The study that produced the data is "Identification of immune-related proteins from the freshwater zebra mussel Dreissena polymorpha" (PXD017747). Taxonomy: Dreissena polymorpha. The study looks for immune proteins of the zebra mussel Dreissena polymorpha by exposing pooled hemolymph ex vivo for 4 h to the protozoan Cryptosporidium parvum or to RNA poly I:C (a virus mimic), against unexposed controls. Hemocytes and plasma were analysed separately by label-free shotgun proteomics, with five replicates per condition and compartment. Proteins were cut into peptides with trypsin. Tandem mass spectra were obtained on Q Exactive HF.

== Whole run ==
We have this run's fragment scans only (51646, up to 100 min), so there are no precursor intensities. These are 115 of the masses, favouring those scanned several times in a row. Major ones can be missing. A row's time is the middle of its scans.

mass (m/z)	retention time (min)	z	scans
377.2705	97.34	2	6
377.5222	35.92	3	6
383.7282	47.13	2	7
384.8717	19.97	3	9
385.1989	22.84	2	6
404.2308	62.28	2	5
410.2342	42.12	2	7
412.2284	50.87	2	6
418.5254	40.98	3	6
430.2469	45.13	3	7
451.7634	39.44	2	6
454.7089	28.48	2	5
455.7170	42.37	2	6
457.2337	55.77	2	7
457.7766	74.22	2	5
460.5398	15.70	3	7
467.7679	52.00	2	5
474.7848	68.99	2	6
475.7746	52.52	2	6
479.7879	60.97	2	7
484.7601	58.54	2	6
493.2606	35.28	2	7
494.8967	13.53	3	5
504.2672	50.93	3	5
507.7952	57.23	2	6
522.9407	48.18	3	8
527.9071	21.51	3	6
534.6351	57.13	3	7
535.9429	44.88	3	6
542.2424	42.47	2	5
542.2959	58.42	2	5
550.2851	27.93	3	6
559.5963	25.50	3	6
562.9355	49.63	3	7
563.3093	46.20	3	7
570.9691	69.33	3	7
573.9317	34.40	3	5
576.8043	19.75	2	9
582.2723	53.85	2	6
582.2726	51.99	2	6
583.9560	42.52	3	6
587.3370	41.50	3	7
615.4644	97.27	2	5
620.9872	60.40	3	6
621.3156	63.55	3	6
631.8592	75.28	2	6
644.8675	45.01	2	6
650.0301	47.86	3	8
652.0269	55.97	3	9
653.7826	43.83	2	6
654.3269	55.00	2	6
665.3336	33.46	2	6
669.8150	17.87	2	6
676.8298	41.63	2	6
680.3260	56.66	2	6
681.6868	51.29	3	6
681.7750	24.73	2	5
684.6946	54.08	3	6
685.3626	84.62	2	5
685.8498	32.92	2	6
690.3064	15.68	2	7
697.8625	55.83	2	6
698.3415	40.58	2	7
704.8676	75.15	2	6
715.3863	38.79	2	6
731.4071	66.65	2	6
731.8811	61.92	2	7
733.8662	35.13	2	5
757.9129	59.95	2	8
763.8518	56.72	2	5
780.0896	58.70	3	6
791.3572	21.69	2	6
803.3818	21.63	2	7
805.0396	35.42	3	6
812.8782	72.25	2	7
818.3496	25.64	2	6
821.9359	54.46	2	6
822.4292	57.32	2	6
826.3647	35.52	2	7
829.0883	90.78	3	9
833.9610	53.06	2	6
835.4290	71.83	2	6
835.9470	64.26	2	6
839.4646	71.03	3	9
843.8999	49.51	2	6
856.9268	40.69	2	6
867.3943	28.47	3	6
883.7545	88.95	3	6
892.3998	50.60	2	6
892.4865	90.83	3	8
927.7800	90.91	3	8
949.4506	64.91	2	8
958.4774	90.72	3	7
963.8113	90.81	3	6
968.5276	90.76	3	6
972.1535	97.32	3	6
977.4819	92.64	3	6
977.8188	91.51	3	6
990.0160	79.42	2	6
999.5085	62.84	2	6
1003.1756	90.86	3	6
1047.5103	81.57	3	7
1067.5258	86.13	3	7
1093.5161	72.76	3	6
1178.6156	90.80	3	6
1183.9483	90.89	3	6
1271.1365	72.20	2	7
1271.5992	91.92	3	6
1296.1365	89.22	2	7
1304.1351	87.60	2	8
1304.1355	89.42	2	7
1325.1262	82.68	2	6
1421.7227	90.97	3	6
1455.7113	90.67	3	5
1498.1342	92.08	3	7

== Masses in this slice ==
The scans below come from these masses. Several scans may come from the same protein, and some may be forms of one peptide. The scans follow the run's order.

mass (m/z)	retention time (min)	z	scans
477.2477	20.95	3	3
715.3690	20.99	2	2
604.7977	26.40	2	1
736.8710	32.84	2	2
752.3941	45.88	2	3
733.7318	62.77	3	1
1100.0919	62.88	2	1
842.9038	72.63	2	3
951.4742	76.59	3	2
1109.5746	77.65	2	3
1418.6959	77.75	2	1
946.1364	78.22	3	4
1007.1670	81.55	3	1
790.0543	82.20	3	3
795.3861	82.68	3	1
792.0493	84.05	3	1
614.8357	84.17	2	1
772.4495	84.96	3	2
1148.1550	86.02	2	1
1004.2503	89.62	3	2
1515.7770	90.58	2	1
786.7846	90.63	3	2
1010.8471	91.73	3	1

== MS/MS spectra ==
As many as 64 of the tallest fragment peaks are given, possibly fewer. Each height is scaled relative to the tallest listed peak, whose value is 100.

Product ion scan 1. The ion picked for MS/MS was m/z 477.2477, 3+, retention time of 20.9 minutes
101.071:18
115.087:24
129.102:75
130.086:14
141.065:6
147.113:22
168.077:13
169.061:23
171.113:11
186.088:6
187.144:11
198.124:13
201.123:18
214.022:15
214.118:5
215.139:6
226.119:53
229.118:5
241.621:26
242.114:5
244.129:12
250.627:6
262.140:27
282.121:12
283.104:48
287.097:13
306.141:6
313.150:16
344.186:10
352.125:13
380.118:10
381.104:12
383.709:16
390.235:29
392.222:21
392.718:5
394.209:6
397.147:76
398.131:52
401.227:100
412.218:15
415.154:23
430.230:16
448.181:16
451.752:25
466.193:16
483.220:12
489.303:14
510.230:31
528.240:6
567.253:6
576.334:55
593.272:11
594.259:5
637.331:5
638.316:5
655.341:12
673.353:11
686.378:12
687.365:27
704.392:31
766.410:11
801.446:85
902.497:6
Peptide matches:
1. QGNDITPQSVKDK (0.99)
Source protein: Uncharacterized protein (DPMN_108715, A0A9D4K9F4)
Fragment annotation: 401.227 (y7 2+), 801.446 (y7), 397.147 (b4-H2O), 129.102 (y1-H2O), 576.334 (y5), 226.119 (internal-PQ), 398.131 (b4-NH3), 283.104 (b3-NH3), 704.392 (y6), 510.230 (b5-H2O), 390.235 (y3), 687.365 (y6-NH3), 262.140 (y2), 451.752 (y8 2+), 415.154 (b4), 169.061 (b2-NH3), 147.113 (y1), 392.222 (y7-H2O 2+), 101.071 (a1), 201.123 (internal-DI-CO), 313.150 (internal-PQS), 430.230 (internal-SVKD), 412.218 (internal-PQSV), 130.086 (y1-NH3), 489.303 (y4), 198.124 (internal-PQ-CO), 287.097 (internal-GND), 168.077 (b2-H2O), 686.378 (y6-H2O), 655.341 (internal-PQSVKD), 282.121 (b3-H2O), 244.129 (y2-H2O), 187.144 (internal-IT-CO), 344.186 (y6-NH3 2+), 902.497 (y8), 528.240 (b5), 186.088 (b2), 215.139 (internal-IT), 392.718 (y7-NH3 2+), 229.118 (internal-DI)

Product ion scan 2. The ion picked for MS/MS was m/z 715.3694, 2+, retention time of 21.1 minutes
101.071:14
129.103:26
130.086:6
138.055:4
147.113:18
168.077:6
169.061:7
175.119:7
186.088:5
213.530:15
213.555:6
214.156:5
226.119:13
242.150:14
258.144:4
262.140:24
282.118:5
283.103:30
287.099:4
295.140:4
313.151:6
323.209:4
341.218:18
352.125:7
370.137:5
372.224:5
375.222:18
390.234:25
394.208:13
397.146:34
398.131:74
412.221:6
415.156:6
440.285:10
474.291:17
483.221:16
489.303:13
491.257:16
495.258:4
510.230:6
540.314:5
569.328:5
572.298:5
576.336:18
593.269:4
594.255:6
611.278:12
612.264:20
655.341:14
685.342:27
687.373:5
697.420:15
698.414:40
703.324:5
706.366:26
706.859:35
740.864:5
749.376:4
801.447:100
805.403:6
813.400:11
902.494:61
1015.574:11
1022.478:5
The same neutral mass as scan 1, at another charge and at about the same time. The peaks in common include scan 1's b4, y1, y2, y3, y4, y5, y7 and y8.
Peptide matches:
1. QGNDITPQSVKDK (0.99)
Source protein: Uncharacterized protein (DPMN_108715, A0A9D4K9F4)
Fragment annotation: 801.447 (y7), 398.131 (b4-NH3), 902.494 (y8), 706.859 (parent-NH3 2+), 397.146 (b4-H2O), 283.103 (b3-NH3), 129.103 (y1-H2O), 706.366 (parent-H2O 2+), 390.234 (y3), 262.140 (y2), 612.264 (b6-NH3), 576.336 (y5), 147.113 (y1), 101.071 (a1), 655.341 (internal-PQSVKD), 226.119 (internal-PQ), 489.303 (y4), 611.278 (b6-H2O), 1015.574 (y9), 169.061 (b2-NH3), 415.156 (b4), 412.221 (internal-PQSV), 168.077 (b2-H2O), 510.230 (b5-H2O), 130.086 (y1-NH3), 313.151 (internal-PQS), 372.224 (y3-H2O), 687.373 (y6-NH3), 282.118 (b3-H2O), 186.088 (b2), 540.314 (internal-PQSVK), 287.099 (internal-GND), 295.140 (internal-PQS-H2O)

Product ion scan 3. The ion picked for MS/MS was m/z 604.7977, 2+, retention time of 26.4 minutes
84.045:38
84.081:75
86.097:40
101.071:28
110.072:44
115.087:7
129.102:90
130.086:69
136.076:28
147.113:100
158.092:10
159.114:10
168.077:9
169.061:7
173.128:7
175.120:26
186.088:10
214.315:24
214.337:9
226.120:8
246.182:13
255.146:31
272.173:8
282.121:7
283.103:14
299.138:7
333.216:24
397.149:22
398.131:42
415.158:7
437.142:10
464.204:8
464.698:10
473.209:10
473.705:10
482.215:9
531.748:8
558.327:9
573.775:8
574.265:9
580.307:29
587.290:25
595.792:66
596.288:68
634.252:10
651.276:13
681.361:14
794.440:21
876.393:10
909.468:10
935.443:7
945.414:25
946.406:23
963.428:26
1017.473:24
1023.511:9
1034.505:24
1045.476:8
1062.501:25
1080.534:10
Peptide matches: none found

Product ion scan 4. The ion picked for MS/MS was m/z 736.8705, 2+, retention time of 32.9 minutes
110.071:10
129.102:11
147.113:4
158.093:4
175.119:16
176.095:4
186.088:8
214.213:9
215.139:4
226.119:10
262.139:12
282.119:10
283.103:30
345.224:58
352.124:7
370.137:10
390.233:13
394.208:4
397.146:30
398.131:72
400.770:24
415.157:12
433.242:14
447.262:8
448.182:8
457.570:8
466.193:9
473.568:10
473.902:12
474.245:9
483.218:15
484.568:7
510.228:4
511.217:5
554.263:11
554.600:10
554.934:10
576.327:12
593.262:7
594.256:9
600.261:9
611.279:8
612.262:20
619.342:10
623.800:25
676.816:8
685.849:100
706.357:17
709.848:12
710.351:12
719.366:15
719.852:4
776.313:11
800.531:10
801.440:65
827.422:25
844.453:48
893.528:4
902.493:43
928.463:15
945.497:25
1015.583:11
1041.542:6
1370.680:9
Against scan 2, this peptide measures about 43.00 Da heavier. Shared peaks include that scan's b2, b4, y1 and y2. Moved by the same mass: that scan's y3 to 433.242, y5 to 619.342, y7 to 844.453, y8 to 945.497.
Peptide matches:
1. QGNDITPQSVK[Carbamyl]DK (0.90)
Source protein: Uncharacterized protein (DPMN_108715, A0A9D4K9F4)
Fragment annotation: 398.131 (b4-NH3), 844.453 (y7), 283.103 (b3-NH3), 397.146 (b4-H2O), 945.497 (y8), 827.422 (y7-NH3), 612.262 (b6-NH3), 433.242 (y3), 415.157 (b4), 262.139 (y2), 129.102 (y1-H2O), 282.119 (b3-H2O), 619.342 (y5), 186.088 (b2), 611.279 (b6-H2O), 511.217 (b5-NH3), 510.228 (b5-H2O), 147.113 (y1), 158.093 (a2)

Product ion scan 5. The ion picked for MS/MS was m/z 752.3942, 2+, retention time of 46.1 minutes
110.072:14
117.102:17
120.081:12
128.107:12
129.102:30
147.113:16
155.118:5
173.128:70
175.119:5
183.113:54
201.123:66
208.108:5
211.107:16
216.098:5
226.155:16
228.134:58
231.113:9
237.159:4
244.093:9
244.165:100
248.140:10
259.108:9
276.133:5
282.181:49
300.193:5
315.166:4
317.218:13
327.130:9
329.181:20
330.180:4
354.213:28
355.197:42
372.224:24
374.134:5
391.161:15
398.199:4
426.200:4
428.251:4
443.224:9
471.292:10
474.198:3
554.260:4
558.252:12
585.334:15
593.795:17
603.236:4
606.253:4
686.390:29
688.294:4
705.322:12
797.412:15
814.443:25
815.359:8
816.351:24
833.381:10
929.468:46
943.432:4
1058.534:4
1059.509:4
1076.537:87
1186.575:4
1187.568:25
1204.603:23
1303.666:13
Peptide matches:
1. VTVQFDQTNVQPK (0.99)
Source protein: Uncharacterized protein (DPMN_108715, A0A9D4K9F4)
Fragment annotation: 244.165 (y2), 1076.537 (y9), 173.128 (a2), 201.123 (b2), 228.134 (internal-VQ), 183.113 (b2-H2O), 282.181 (b3-H2O), 929.468 (y8), 355.197 (y3-NH3), 129.102 (y1-H2O), 686.390 (y6), 354.213 (y3-H2O), 1187.568 (y10-NH3), 814.443 (y7), 372.224 (y3), 1204.603 (y10), 329.181 (internal-TVQ), 593.795 (y10-H2O 2+), 147.113 (y1), 226.155 (y2-H2O), 797.412 (y7-NH3), 391.161 (internal-QFD), 585.334 (y5), 1303.666 (y11), 120.081 (immonium F), 248.140 (internal-QF-CO), 471.292 (y4), 244.093 (internal-DQ), 443.224 (internal-QTNV), 216.098 (internal-TN), 300.193 (b3), 276.133 (internal-QF), 428.251 (b4), 1059.509 (y9-NH3), 1186.575 (y10-H2O), 315.166 (internal-TNV), 1058.534 (y9-H2O)

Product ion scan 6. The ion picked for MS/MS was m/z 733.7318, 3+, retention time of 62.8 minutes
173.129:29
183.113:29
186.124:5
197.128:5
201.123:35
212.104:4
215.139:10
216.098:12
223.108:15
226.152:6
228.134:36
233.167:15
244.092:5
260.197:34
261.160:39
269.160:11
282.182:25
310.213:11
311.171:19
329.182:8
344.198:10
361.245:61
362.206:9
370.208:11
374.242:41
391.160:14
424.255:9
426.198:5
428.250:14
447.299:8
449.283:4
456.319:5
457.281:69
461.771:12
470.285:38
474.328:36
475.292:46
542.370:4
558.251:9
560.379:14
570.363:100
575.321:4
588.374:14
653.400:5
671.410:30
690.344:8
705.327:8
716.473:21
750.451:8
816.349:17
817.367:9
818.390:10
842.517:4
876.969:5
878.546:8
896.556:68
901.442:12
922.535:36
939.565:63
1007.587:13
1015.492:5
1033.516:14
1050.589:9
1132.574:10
Compared with scan 5, the neutral mass is about 695.40 Da heavier. Recurring here: that scan's b2 and b4. Shifted by that mass: scan 5's y1 to 842.517 (y7 here), y2 to 939.565 (y8 here).
Peptide matches:
1. VTVQFDQTNVQPK[Carbamyl]TPVNLK (0.90)
Source protein: Uncharacterized protein (DPMN_108715, A0A9D4K9F4)
Fragment annotation: 570.363 (y5), 939.565 (y8), 374.242 (y3), 470.285 (y8 2+), 922.535 (y8-NH3), 228.134 (internal-VQ), 201.123 (b2), 260.197 (y2), 671.410 (y6), 173.129 (a2), 183.113 (b2-H2O), 282.182 (b3-H2O), 311.171 (internal-PVN), 391.160 (internal-QFD), 428.250 (b4), 901.442 (b8-H2O), 461.771 (y8-NH3 2+), 216.098 (internal-TN), 269.160 (internal-PK[Carbamyl]), 370.208 (internal-PK[Carbamyl]T), 1132.574 (b10), 1050.589 (y9-NH3), 424.255 (internal-PVNL), 690.344 (b6), 329.182 (internal-TVQ), 244.092 (internal-DQ), 653.400 (y6-H2O), 197.128 (internal-PV), 1015.492 (b9-H2O), 575.321 (b5), 842.517 (y7)

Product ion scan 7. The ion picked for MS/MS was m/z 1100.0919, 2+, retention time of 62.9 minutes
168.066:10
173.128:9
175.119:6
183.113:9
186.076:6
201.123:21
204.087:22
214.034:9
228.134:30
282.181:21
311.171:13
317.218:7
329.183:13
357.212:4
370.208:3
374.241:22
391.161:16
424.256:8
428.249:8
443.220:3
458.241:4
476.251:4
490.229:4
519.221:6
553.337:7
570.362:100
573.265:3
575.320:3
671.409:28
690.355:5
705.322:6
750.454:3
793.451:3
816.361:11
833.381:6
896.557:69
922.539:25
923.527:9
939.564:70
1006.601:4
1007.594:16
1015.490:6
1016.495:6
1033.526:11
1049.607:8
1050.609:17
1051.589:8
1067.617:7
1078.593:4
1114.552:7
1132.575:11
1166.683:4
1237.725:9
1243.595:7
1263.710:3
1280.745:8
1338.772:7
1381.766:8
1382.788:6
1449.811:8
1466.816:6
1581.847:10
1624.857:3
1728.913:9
Same neutral mass as scan 6, in a different charge state and at about the same time. The peaks in common include scan 6's b4, b5, b6, b10, y3, y5, y6 and y8.
Peptide matches:
1. VTVQFDQTNVQPK[Carbamyl]TPVNLK (0.90)
Source protein: Uncharacterized protein (DPMN_108715, A0A9D4K9F4)
Fragment annotation: 570.362 (y5), 939.564 (y8), 228.134 (internal-VQ), 671.409 (y6), 922.539 (y8-NH3), 374.241 (y3), 282.181 (b3-H2O), 201.123 (b2), 1050.609 (y9-NH3), 391.161 (internal-QFD), 329.183 (internal-TVQ), 311.171 (internal-PVN), 1132.575 (b10), 173.128 (a2), 183.113 (b2-H2O), 428.249 (b4), 1280.745 (y11), 1049.607 (y9-H2O), 1381.766 (y12), 424.256 (internal-PVNL), 1067.617 (y9), 1243.595 (b11-NH3), 1114.552 (b10-H2O), 553.337 (y5-NH3), 1016.495 (b9-H2O 13C), 1015.490 (b9-H2O), 519.221 (internal-QFDQ), 690.355 (b6), 490.229 (internal-VQFD), 476.251 (internal-TVQF), 357.212 (y3-NH3), 1166.683 (y10), 1263.710 (y11-NH3), 1624.857 (y14), 575.320 (b5), 370.208 (internal-PK[Carbamyl]T)

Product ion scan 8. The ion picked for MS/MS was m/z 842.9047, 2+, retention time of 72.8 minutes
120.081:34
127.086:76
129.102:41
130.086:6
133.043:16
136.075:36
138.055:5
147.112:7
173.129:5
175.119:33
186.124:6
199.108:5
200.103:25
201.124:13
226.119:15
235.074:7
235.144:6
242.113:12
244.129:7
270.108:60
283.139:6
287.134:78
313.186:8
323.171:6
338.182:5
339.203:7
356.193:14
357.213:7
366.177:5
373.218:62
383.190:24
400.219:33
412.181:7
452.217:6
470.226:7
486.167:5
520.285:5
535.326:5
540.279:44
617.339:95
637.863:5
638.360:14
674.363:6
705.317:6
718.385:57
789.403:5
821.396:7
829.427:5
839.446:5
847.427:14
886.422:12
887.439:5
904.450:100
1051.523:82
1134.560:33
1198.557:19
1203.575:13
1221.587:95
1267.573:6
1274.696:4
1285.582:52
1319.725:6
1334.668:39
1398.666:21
Peptide matches:
1. DK[Carbamyl]LSM[Oxidation]FGETPFPTR (0.65)
2. [Carbamyl]-DKLSM[Oxidation]FGETPFPTR (0.25)
The fragments leave the site open.
Source protein: Uncharacterized protein (DPMN_108715, A0A9D4K9F4)
Fragment annotation, assuming the first: 904.450 (y8), 1221.587 (y11-CH4SO), 617.339 (y5), 1051.523 (y9), 287.134 (b2), 373.218 (y3), 270.108 (b2-NH3), 718.385 (y6), 1285.582 (y11), 1334.668 (y12-CH4SO), 120.081 (immonium F), 175.119 (y1), 400.219 (b3), 1134.560 (y10-CH4SO), 383.190 (b3-NH3), 1398.666 (y12), 1198.557 (y10), 847.427 (y7), 356.193 (y3-NH3), 201.124 (internal-LS), 235.074 (internal-SM[Oxidation]), 470.226 (b4-NH3), 1267.573 (y11-H2O), 705.317 (b12 2+), 829.427 (y7-H2O), 520.285 (y4), 199.108 (internal-TP), 173.129 (internal-LS-CO)

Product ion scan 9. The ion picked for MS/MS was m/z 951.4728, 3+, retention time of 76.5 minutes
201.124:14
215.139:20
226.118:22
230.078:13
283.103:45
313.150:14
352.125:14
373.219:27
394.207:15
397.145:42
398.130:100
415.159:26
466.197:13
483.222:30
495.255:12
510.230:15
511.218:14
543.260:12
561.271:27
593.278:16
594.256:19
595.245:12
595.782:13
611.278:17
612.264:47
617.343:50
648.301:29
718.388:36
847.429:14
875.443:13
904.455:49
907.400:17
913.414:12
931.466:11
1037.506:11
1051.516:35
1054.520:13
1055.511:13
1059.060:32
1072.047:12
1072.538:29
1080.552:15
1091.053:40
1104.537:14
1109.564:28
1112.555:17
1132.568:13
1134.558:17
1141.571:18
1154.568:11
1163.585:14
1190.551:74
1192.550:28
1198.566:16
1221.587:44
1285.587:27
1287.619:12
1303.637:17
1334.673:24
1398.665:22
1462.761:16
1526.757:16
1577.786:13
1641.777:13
Compared with scan 4, this peptide measures about 1379.67 Da heavier. The peaks in common include that scan's b4. Moved by the same mass: scan 4's y1 to 1526.757 (y13 here), y2 to 1641.777 (y14 here).
Peptide matches:
1. QGNDITPQSVK[Carbamyl]DKLSM[Oxidation]FGETPFPTR (0.75)
2. QGNDITPQSVKDK[Carbamyl]LSM[Oxidation]FGETPFPTR (0.15)
The fragments leave the site open.
Source protein: Uncharacterized protein (DPMN_108715, A0A9D4K9F4)
Fragment annotation, assuming the first: 398.130 (b4-NH3), 617.343 (y5), 904.455 (y8), 612.264 (b6-NH3), 283.103 (b3-NH3), 1221.587 (y11-CH4SO), 397.145 (b4-H2O), 718.388 (y6), 1051.516 (y9), 1285.587 (y11), 373.219 (y3), 415.159 (b4), 1334.673 (y12-CH4SO), 226.118 (internal-PQ), 1398.665 (y12), 215.139 (internal-IT), 1134.558 (y10-CH4SO), 611.278 (b6-H2O), 1112.555 (y19 2+), 1198.566 (y10), 1462.761 (y13-CH4SO), 1526.757 (y13), 510.230 (b5-H2O), 1080.552 (y19-CH4SO 2+), 313.150 (internal-PQS), 847.429 (y7), 511.218 (b5-NH3), 201.124 (internal-LS), 1055.511 (y18-NH3 2+), 1641.777 (y14), 1577.786 (y14-CH4SO), 230.078 (internal-ND), 1154.568 (y20-NH3 2+)

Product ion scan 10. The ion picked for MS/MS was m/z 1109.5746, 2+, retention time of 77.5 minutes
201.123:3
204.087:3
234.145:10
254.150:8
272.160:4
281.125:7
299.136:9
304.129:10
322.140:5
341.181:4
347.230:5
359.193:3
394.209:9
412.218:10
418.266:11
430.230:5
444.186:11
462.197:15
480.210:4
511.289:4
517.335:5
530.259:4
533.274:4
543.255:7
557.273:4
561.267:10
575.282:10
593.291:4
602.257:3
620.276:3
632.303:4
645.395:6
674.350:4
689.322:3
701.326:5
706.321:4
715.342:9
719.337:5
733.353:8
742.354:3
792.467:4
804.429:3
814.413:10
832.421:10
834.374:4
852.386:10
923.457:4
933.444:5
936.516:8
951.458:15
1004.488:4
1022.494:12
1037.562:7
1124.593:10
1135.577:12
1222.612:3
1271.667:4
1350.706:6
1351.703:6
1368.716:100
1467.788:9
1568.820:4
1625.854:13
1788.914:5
Peptide matches:
1. GTISAYGTVPFSTGSFQVAISK (0.99)
Source protein: Uncharacterized protein (DPMN_108715, A0A9D4K9F4)
Fragment annotation: 1368.716 (y13), 1625.854 (y16), 418.266 (y4), 234.145 (y2), 832.421 (b9-H2O), 1124.593 (y11), 304.129 (internal-SAY-H2O), 575.282 (b6-H2O), 412.218 (b5-H2O), 1467.788 (y14), 254.150 (b3-H2O), 936.516 (y9), 733.353 (b8-H2O), 1037.562 (y10), 1351.703 (y13-H2O 13C), 645.395 (y6), 1350.706 (y13-H2O), 430.230 (b5), 322.140 (internal-SAY), 347.230 (y3), 517.335 (y5), 1788.914 (y17), 1568.820 (y15), 341.181 (b4-H2O), 593.291 (b6), 792.467 (y7), 632.303 (b7-H2O), 272.160 (b3), 1271.667 (y12), 804.429 (y16-H2O 2+), 359.193 (b4), 201.123 (internal-IS)

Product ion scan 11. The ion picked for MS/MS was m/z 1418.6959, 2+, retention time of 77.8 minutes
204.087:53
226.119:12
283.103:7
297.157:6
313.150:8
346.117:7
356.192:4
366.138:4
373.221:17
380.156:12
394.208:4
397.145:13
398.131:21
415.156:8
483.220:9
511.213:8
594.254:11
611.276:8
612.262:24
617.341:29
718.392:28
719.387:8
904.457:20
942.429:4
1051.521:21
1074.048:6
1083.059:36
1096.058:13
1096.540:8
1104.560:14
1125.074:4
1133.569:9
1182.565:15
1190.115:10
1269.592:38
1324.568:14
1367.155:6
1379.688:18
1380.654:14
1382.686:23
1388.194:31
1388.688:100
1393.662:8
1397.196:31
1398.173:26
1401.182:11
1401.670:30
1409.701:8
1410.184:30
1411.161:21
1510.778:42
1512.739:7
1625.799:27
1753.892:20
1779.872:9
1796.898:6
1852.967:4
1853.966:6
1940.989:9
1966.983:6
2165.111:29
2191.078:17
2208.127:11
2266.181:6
Peptide matches: no confident match

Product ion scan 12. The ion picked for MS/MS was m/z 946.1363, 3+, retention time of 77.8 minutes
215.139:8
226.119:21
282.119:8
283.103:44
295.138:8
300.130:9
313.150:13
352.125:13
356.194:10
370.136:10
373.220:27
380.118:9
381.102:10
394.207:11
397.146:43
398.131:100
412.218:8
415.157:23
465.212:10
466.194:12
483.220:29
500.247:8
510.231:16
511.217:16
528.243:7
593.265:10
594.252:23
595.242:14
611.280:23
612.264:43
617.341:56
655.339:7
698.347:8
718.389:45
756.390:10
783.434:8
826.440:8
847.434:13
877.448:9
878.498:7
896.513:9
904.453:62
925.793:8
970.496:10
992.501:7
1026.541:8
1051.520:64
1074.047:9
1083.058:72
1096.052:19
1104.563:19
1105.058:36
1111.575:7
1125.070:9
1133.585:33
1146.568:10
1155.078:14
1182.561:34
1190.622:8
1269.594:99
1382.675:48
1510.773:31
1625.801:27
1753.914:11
Peptide matches: unassigned

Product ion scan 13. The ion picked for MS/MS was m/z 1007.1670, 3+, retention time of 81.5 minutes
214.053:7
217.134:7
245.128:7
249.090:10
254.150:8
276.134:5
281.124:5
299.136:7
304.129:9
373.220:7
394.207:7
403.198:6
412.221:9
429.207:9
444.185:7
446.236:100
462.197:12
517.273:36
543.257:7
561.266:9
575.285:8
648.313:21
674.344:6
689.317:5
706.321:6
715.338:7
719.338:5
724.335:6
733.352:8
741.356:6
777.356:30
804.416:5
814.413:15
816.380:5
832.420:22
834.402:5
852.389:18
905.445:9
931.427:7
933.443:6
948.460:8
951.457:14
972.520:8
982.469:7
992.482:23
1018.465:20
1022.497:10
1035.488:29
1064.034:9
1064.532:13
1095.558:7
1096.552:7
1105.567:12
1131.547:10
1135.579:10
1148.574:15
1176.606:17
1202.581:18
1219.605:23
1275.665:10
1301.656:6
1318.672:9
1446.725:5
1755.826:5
Peptide matches:
1. GTISAYGTVPFSTGSFQVAISK[Carbamyl]EMAPSSR (0.40)
Source protein: Uncharacterized protein (DPMN_108715, A0A9D4K9F4), if the peptide is right
Fragment annotation: 446.236 (y4), 517.273 (y5), 777.356 (y7), 1035.488 (y9), 1219.605 (y11), 832.420 (b9-H2O), 648.313 (y6), 1018.465 (y9-NH3), 1202.581 (y11-NH3), 1148.574 (y10), 1131.547 (y10-NH3), 1318.672 (y12), 412.221 (b5-H2O), 429.207 (y4-NH3), 948.460 (y8), 733.352 (b8-H2O), 575.285 (b6-H2O), 254.150 (b3-H2O), 931.427 (y8-NH3), 245.128 (internal-PF), 217.134 (internal-PF-CO), 1301.656 (y12-NH3), 276.134 (internal-FQ), 1446.725 (y13)

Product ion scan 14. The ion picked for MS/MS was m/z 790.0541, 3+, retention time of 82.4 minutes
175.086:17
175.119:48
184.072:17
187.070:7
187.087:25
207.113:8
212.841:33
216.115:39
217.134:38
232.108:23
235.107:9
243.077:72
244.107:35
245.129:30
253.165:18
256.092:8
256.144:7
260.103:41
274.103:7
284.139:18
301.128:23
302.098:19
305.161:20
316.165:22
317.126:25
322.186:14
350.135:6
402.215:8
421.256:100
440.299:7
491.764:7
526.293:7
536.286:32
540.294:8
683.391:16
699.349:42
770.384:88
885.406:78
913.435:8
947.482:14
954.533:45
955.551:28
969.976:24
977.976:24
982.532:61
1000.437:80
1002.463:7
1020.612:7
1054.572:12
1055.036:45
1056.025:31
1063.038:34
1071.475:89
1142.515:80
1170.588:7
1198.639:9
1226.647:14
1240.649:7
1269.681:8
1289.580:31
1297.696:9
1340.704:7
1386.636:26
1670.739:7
Peptide matches:
1. GW[Oxidation]GIIRPWPFAADDAYDVFR (0.50)
2. GWGIIRPW[Oxidation]PFAADDAYDVFR (0.20)
The fragments leave the site open.
Source protein: Uncharacterized protein (DPMN_108715, A0A9D4K9F4), if the peptide is right
Fragment annotation, assuming the first: 421.256 (y3), 1071.475 (y9), 770.384 (y6), 1142.515 (y10), 1000.437 (y8), 885.406 (y7), 982.532 (b8), 175.119 (y1), 1055.036 (y18 2+), 954.533 (a8), 699.349 (y5), 260.103 (b2), 217.134 (internal-PF-CO), 536.286 (y4), 1289.580 (y11), 245.129 (internal-PF), 1386.636 (y12), 317.126 (b3), 969.976 (y16 2+), 232.108 (a2), 316.165 (internal-PFA), 305.161 (y2-NH3), 302.098 (internal-ADD), 284.139 (internal-PW), 322.186 (y2), 1226.647 (b10), 235.107 (internal-AY), 1297.696 (b11), 913.435 (y15 2+), 540.294 (b9 2+), 207.113 (internal-AY-CO), 440.299 (internal-GIIR), 491.764 (b8 2+), 187.070 (internal-AD), 256.144 (internal-PW-CO), 350.135 (internal-DAY)

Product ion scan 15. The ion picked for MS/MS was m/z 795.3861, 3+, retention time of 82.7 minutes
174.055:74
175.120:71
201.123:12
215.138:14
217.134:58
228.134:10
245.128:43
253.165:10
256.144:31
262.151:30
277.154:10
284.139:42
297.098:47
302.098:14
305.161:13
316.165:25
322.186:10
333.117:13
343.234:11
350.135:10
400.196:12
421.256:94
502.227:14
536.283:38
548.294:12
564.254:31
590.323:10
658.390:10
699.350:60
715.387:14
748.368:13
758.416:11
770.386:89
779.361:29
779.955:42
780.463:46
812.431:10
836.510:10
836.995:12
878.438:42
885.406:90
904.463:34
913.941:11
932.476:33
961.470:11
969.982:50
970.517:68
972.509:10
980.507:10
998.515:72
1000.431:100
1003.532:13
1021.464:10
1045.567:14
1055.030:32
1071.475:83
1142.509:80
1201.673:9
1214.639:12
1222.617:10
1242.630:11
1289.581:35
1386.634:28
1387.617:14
Peptide matches:
1. GW[Dioxidation]GIIRPWPFAADDAYDVFR (0.90)
Source protein: Uncharacterized protein (DPMN_108715, A0A9D4K9F4)
Fragment annotation: 1000.431 (y8), 421.256 (y3), 885.406 (y7), 770.386 (y6), 1071.475 (y9), 1142.509 (y10), 998.515 (b8), 175.120 (y1), 699.350 (y5), 217.134 (internal-PF-CO), 969.982 (y16 2+), 245.128 (internal-PF), 284.139 (internal-PW), 536.283 (y4), 1289.581 (y11), 1055.030 (y18 2+), 256.144 (internal-PW-CO), 1386.634 (y12), 316.165 (internal-PFA), 502.227 (internal-PFAAD), 715.387 (b6), 302.098 (internal-ADD), 305.161 (y2-NH3), 333.117 (b3), 1214.639 (a10), 548.294 (b9 2+), 1242.630 (b10), 961.470 (y16-NH3 2+), 350.135 (internal-DAY), 980.507 (b8-H2O), 812.431 (b7), 322.186 (y2)

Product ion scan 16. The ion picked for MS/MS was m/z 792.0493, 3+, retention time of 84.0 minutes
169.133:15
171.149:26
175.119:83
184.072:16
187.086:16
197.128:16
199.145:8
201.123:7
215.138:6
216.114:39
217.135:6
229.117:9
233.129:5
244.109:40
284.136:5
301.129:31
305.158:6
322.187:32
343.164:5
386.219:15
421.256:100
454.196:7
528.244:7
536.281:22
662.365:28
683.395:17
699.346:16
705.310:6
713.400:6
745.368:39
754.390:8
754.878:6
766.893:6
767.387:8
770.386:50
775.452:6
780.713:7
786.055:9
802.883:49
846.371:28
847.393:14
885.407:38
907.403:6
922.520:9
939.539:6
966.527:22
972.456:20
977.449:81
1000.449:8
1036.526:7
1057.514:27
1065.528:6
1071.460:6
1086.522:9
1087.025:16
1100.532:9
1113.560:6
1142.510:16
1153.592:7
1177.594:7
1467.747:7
Peptide matches: no peptide assigned

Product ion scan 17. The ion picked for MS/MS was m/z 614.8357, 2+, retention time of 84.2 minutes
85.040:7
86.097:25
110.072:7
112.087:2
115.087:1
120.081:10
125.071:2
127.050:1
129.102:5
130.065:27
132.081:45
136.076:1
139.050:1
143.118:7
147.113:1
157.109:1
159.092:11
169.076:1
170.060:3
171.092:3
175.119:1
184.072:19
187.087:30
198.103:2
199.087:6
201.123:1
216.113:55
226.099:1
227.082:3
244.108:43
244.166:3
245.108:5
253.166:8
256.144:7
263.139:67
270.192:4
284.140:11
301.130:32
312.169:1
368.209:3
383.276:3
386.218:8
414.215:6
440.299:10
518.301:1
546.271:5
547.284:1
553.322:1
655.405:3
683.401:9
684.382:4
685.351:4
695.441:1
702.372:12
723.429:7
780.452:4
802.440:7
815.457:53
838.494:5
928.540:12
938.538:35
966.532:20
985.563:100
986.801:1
Peptide matches:
1. GWGIIRPWPF (0.99)
Source protein: Uncharacterized protein (DPMN_108715, A0A9D4K9F4)
Fragment annotation: 985.563 (y8), 263.139 (y2), 216.113 (a2), 815.457 (y6), 244.108 (b2), 938.538 (a8), 301.130 (b3), 86.097 (immonium L/I), 966.532 (b8), 928.540 (y7), 702.372 (y5), 284.140 (internal-PW), 159.092 (immonium W), 120.081 (immonium F), 440.299 (internal-GIIR), 683.401 (b6), 386.218 (a4), 256.144 (internal-PW-CO), 414.215 (b4), 546.271 (y4), 685.351 (y5-NH3), 270.192 (internal-IR), 780.452 (b7), 655.405 (a6), 383.276 (internal-IIR), 112.087 (immonium R-NH3), 553.322 (internal-IRPW), 226.099 (b2-H2O)

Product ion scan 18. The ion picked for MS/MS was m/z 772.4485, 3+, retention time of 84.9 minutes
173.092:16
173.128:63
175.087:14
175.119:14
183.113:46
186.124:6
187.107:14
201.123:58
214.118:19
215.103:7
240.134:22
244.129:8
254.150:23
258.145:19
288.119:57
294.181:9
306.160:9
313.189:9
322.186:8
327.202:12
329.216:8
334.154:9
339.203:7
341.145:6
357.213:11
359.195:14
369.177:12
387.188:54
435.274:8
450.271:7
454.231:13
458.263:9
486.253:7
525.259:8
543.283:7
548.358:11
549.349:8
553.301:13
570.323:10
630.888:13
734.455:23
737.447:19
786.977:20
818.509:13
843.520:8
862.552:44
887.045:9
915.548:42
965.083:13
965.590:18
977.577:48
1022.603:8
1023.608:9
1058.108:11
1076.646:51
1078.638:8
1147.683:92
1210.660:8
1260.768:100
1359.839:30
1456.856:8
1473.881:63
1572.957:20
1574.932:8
Peptide matches:
1. VTADVGSLVNVLAVDKSVLLFR (0.99)
Source protein: Uncharacterized protein (DPMN_108715, A0A9D4K9F4)
Fragment annotation: 1260.768 (y11), 1147.683 (y10), 173.128 (a2), 1473.881 (y13), 201.123 (b2), 288.119 (internal-TAD), 387.188 (b4), 1076.646 (y9), 977.577 (y8), 183.113 (b2-H2O), 862.552 (y7), 915.548 (y17 2+), 1359.839 (y12), 254.150 (b3-H2O), 734.455 (y6), 240.134 (internal-GSL-H2O), 1572.957 (y14), 786.977 (y14 2+), 737.447 (y13 2+), 214.118 (internal-VN), 258.145 (internal-GSL), 965.590 (y18 2+ 13C), 173.092 (internal-TA), 175.119 (y1), 187.107 (internal-SV), 359.195 (a4), 965.083 (y18 2+), 630.888 (y11 2+), 327.202 (internal-LVN), 369.177 (b4-H2O), 357.213 (internal-VGSL), 548.358 (y4), 1058.108 (y20 2+), 313.189 (internal-VNV), 458.263 (a5), 887.045 (y16 2+), 843.520 (y15 2+), 1022.603 (y19 2+), 435.274 (y3), 322.186 (y2), 244.129 (internal-DK), 1456.856 (y13-NH3), 543.283 (b6), 215.103 (internal-DV), 486.253 (b5), 186.124 (internal-VN-CO)

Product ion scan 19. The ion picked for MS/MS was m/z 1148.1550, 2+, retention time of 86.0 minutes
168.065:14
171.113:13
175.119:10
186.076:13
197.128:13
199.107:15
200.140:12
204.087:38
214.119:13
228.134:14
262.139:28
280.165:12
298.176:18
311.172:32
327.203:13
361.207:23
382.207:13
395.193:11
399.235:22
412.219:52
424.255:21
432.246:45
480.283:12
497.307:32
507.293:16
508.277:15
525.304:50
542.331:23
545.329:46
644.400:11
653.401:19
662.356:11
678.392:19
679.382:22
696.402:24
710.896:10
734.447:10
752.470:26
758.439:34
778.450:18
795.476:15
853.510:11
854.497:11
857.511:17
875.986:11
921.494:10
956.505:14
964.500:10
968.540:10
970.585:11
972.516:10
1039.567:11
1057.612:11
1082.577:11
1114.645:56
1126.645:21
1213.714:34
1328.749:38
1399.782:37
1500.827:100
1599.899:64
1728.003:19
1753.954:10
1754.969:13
Peptide matches:
1. TPVNLK[Carbamyl]VTADVGSLVNVLAVDK (0.90)
Source protein: Uncharacterized protein (DPMN_108715, A0A9D4K9F4)
Fragment annotation: 1500.827 (y15), 1599.899 (y16), 1114.645 (y11), 412.219 (b4), 525.304 (b5), 545.329 (y5), 432.246 (y4), 1328.749 (y13), 1399.782 (y14), 1213.714 (y12), 758.439 (y7), 311.172 (internal-PVN), 497.307 (a5), 262.139 (y2), 696.402 (b6), 361.207 (y3), 399.235 (internal-NLK[Carbamyl]), 679.382 (b6-NH3), 424.255 (internal-PVNL), 678.392 (b6-H2O), 298.176 (b3), 778.450 (b7-NH3), 857.511 (y8), 507.293 (b5-H2O), 199.107 (b2), 795.476 (b7), 508.277 (b5-NH3), 228.134 (internal-NL), 197.128 (internal-PV), 1754.969 (y17-NH3 13C), 327.203 (internal-VNL), 171.113 (a2), 214.119 (internal-VN), 280.165 (b3-H2O), 200.140 (internal-NL-CO), 1057.612 (y10), 395.193 (b4-NH3), 644.400 (y6), 1082.577 (b10), 970.585 (y9), 875.986 (b17 2+), 710.896 (b14-H2O 2+), 1753.954 (y17-NH3)

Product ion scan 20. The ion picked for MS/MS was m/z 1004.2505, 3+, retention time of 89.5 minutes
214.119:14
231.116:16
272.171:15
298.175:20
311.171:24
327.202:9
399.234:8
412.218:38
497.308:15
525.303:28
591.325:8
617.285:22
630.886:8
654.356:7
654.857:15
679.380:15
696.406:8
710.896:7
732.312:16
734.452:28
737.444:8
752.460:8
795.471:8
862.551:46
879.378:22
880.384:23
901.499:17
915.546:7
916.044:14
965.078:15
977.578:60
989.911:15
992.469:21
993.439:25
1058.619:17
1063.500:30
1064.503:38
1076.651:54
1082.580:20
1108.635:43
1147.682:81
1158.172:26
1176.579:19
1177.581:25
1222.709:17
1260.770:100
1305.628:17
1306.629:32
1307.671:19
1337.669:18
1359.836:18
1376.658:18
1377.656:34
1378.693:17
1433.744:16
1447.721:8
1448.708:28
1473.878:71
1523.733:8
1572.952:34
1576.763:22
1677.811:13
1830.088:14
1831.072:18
Against scan 19, the neutral mass is about 715.43 Da heavier. The peaks in common include that scan's b3, b4, b5, b6, b7 and b10. Moved by the same mass: that scan's y2 to 977.578 (y8 here), y3 to 1076.651 (y9 here), y4 to 1147.682 (y10 here), y5 to 1260.770 (y11 here), y6 to 1359.836 (y12 here).
Peptide matches:
1. TPVNLK[Carbamyl]VTADVGSLVNVLAVDKSVLLFR (0.90)
Source protein: Uncharacterized protein (DPMN_108715, A0A9D4K9F4)
Fragment annotation: 1260.770 (y11), 1147.682 (y10), 1473.878 (y13), 977.578 (y8), 1076.651 (y9), 862.551 (y7), 1108.635 (y21 2+), 412.218 (b4), 1572.952 (y14), 734.452 (y6), 525.303 (b5), 1158.172 (y22 2+), 311.171 (internal-PVN), 298.175 (b3), 1082.580 (b10), 1359.836 (y12), 497.308 (a5), 965.078 (y18 2+), 679.380 (b6-NH3), 214.119 (internal-VN), 1830.088 (y17), 916.044 (y17 2+ 13C), 327.202 (internal-VNL), 696.406 (b6), 795.471 (b7), 737.444 (y13 2+), 399.234 (internal-NLK[Carbamyl]), 591.325 (b11 2+), 630.886 (y11 2+), 710.896 (b14-H2O 2+), 654.356 (b13-H2O 2+), 915.546 (y17 2+)

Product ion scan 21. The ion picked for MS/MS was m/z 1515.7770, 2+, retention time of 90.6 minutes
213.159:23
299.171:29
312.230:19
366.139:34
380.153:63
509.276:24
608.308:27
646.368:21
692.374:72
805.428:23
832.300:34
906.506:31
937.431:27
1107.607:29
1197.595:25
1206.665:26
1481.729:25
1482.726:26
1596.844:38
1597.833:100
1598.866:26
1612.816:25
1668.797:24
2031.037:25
Peptide matches:
1. LVVYFVNAGGEIVADGLNFIVDDAFENK selected as M+2 (0.65)
2. LVVYFVNAGGEIVADGLN[Deamidated]FIVDDAFENK selected as M+1 (0.25)
The 1 Da shift has two readings: isotope or deamidation.
Source protein: Uncharacterized protein (DPMN_108715, A0A9D4K9F4)
Fragment annotation, assuming the first: 906.506 (b8), 937.431 (y8), 608.308 (y5), 1482.726 (y13 13C), 1197.595 (y10), 1481.729 (y13), 509.276 (internal-VVYF), 213.159 (b2), 312.230 (b3)

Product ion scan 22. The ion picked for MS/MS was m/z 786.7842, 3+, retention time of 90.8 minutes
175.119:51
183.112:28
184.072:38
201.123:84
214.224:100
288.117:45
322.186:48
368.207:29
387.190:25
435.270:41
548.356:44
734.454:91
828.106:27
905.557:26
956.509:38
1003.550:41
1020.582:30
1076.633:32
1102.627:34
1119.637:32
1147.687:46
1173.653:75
Compared with scan 18, the neutral mass is about 43.01 Da heavier. The peaks in common include scan 18's b2, b4, y1, y2, y3, y4 and y6. Moved by the same mass: scan 18's y7 to 905.557, y8 to 1020.582.
Peptide matches:
1. VTADVGSLVNVLAVDK[Carbamyl]SVLLFR (0.90)
Source protein: Uncharacterized protein (DPMN_108715, A0A9D4K9F4)
Fragment annotation: 734.454 (y6), 201.123 (b2), 1173.653 (y10-NH3), 175.119 (y1), 322.186 (y2), 288.117 (internal-TAD), 548.356 (y4), 1003.550 (y8-NH3), 435.270 (y3), 956.509 (b10), 1102.627 (y9-NH3), 1020.582 (y8), 183.112 (b2-H2O), 905.557 (y7), 387.190 (b4)

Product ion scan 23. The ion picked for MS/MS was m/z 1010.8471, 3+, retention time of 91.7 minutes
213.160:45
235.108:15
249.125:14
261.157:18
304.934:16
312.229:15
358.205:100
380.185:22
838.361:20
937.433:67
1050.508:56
Peptide matches:
1. LVVYFVN[Deamidated]AGGEIVADGLNFIVDDAFENK selected as M+1 (0.25)
2. LVVYFVNAGGEIVADGLNFIVDDAFENK selected as M+2 (0.20)
3. LVVYFVNAGGEIVADGLN[Deamidated]FIVDDAFENK selected as M+1 (0.15)
The 1 Da shift has two readings: isotope or deamidation.
Source protein: Uncharacterized protein (DPMN_108715, A0A9D4K9F4), if the peptide is right
Fragment annotation, assuming the first: 937.433 (y8), 1050.508 (y9), 213.160 (b2), 838.361 (y7), 261.157 (y2), 312.229 (b3)

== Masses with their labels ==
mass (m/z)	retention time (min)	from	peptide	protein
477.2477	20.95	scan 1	QGNDITPQSVKDK	Uncharacterized protein (A0A9D4K9F4)
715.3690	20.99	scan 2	QGNDITPQSVKDK	Uncharacterized protein (A0A9D4K9F4)
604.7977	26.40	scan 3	unassigned	-
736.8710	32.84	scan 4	QGNDITPQSVK[Carbamyl]DK	Uncharacterized protein (A0A9D4K9F4)
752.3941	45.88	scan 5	VTVQFDQTNVQPK	Uncharacterized protein (A0A9D4K9F4)
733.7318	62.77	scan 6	VTVQFDQTNVQPK[Carbamyl]TPVNLK	Uncharacterized protein (A0A9D4K9F4)
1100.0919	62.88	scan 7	VTVQFDQTNVQPK[Carbamyl]TPVNLK	Uncharacterized protein (A0A9D4K9F4)
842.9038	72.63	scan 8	DK[Carbamyl]LSM[Oxidation]FGETPFPTR (site uncertain)	Uncharacterized protein (A0A9D4K9F4)
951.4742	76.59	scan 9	QGNDITPQSVK[Carbamyl]DKLSM[Oxidation]FGETPFPTR (site uncertain)	Uncharacterized protein (A0A9D4K9F4)
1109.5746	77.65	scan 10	GTISAYGTVPFSTGSFQVAISK	Uncharacterized protein (A0A9D4K9F4)
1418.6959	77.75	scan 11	unassigned	-
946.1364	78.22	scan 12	unassigned	-
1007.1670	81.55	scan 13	GTISAYGTVPFSTGSFQVAISK[Carbamyl]EMAPSSR (only a guess)	Uncharacterized protein (A0A9D4K9F4), if the peptide is right
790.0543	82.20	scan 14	GW[Oxidation]GIIRPWPFAADDAYDVFR (uncertain)	Uncharacterized protein (A0A9D4K9F4), if the peptide is right
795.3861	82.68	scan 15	GW[Dioxidation]GIIRPWPFAADDAYDVFR	Uncharacterized protein (A0A9D4K9F4)
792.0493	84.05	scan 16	unassigned	-
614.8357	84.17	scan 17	GWGIIRPWPF	Uncharacterized protein (A0A9D4K9F4)
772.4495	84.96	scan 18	VTADVGSLVNVLAVDKSVLLFR	Uncharacterized protein (A0A9D4K9F4)
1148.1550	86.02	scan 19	TPVNLK[Carbamyl]VTADVGSLVNVLAVDK	Uncharacterized protein (A0A9D4K9F4)
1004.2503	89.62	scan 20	TPVNLK[Carbamyl]VTADVGSLVNVLAVDKSVLLFR	Uncharacterized protein (A0A9D4K9F4)
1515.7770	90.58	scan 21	LVVYFVNAGGEIVADGLNFIVDDAFENK selected as M+2 (uncertain)	Uncharacterized protein (A0A9D4K9F4)
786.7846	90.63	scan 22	VTADVGSLVNVLAVDK[Carbamyl]SVLLFR	Uncharacterized protein (A0A9D4K9F4)
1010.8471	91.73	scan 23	LVVYFVN[Deamidated]AGGEIVADGLNFIVDDAFENK selected as M+1 (only a guess)	Uncharacterized protein (A0A9D4K9F4), if the peptide is right

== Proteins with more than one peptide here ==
- Scans 1, 2, 4, 5, 6, 7, 8, 9, 10, 15, 17, 18, 19, 20, 21 and 22: 12 peptides of Uncharacterized protein (DPMN_108715, A0A9D4K9F4). These scans cover residues 549-570 and 578-691 of its 1146 residues. Scans 13, 14 and 23 may belong here too.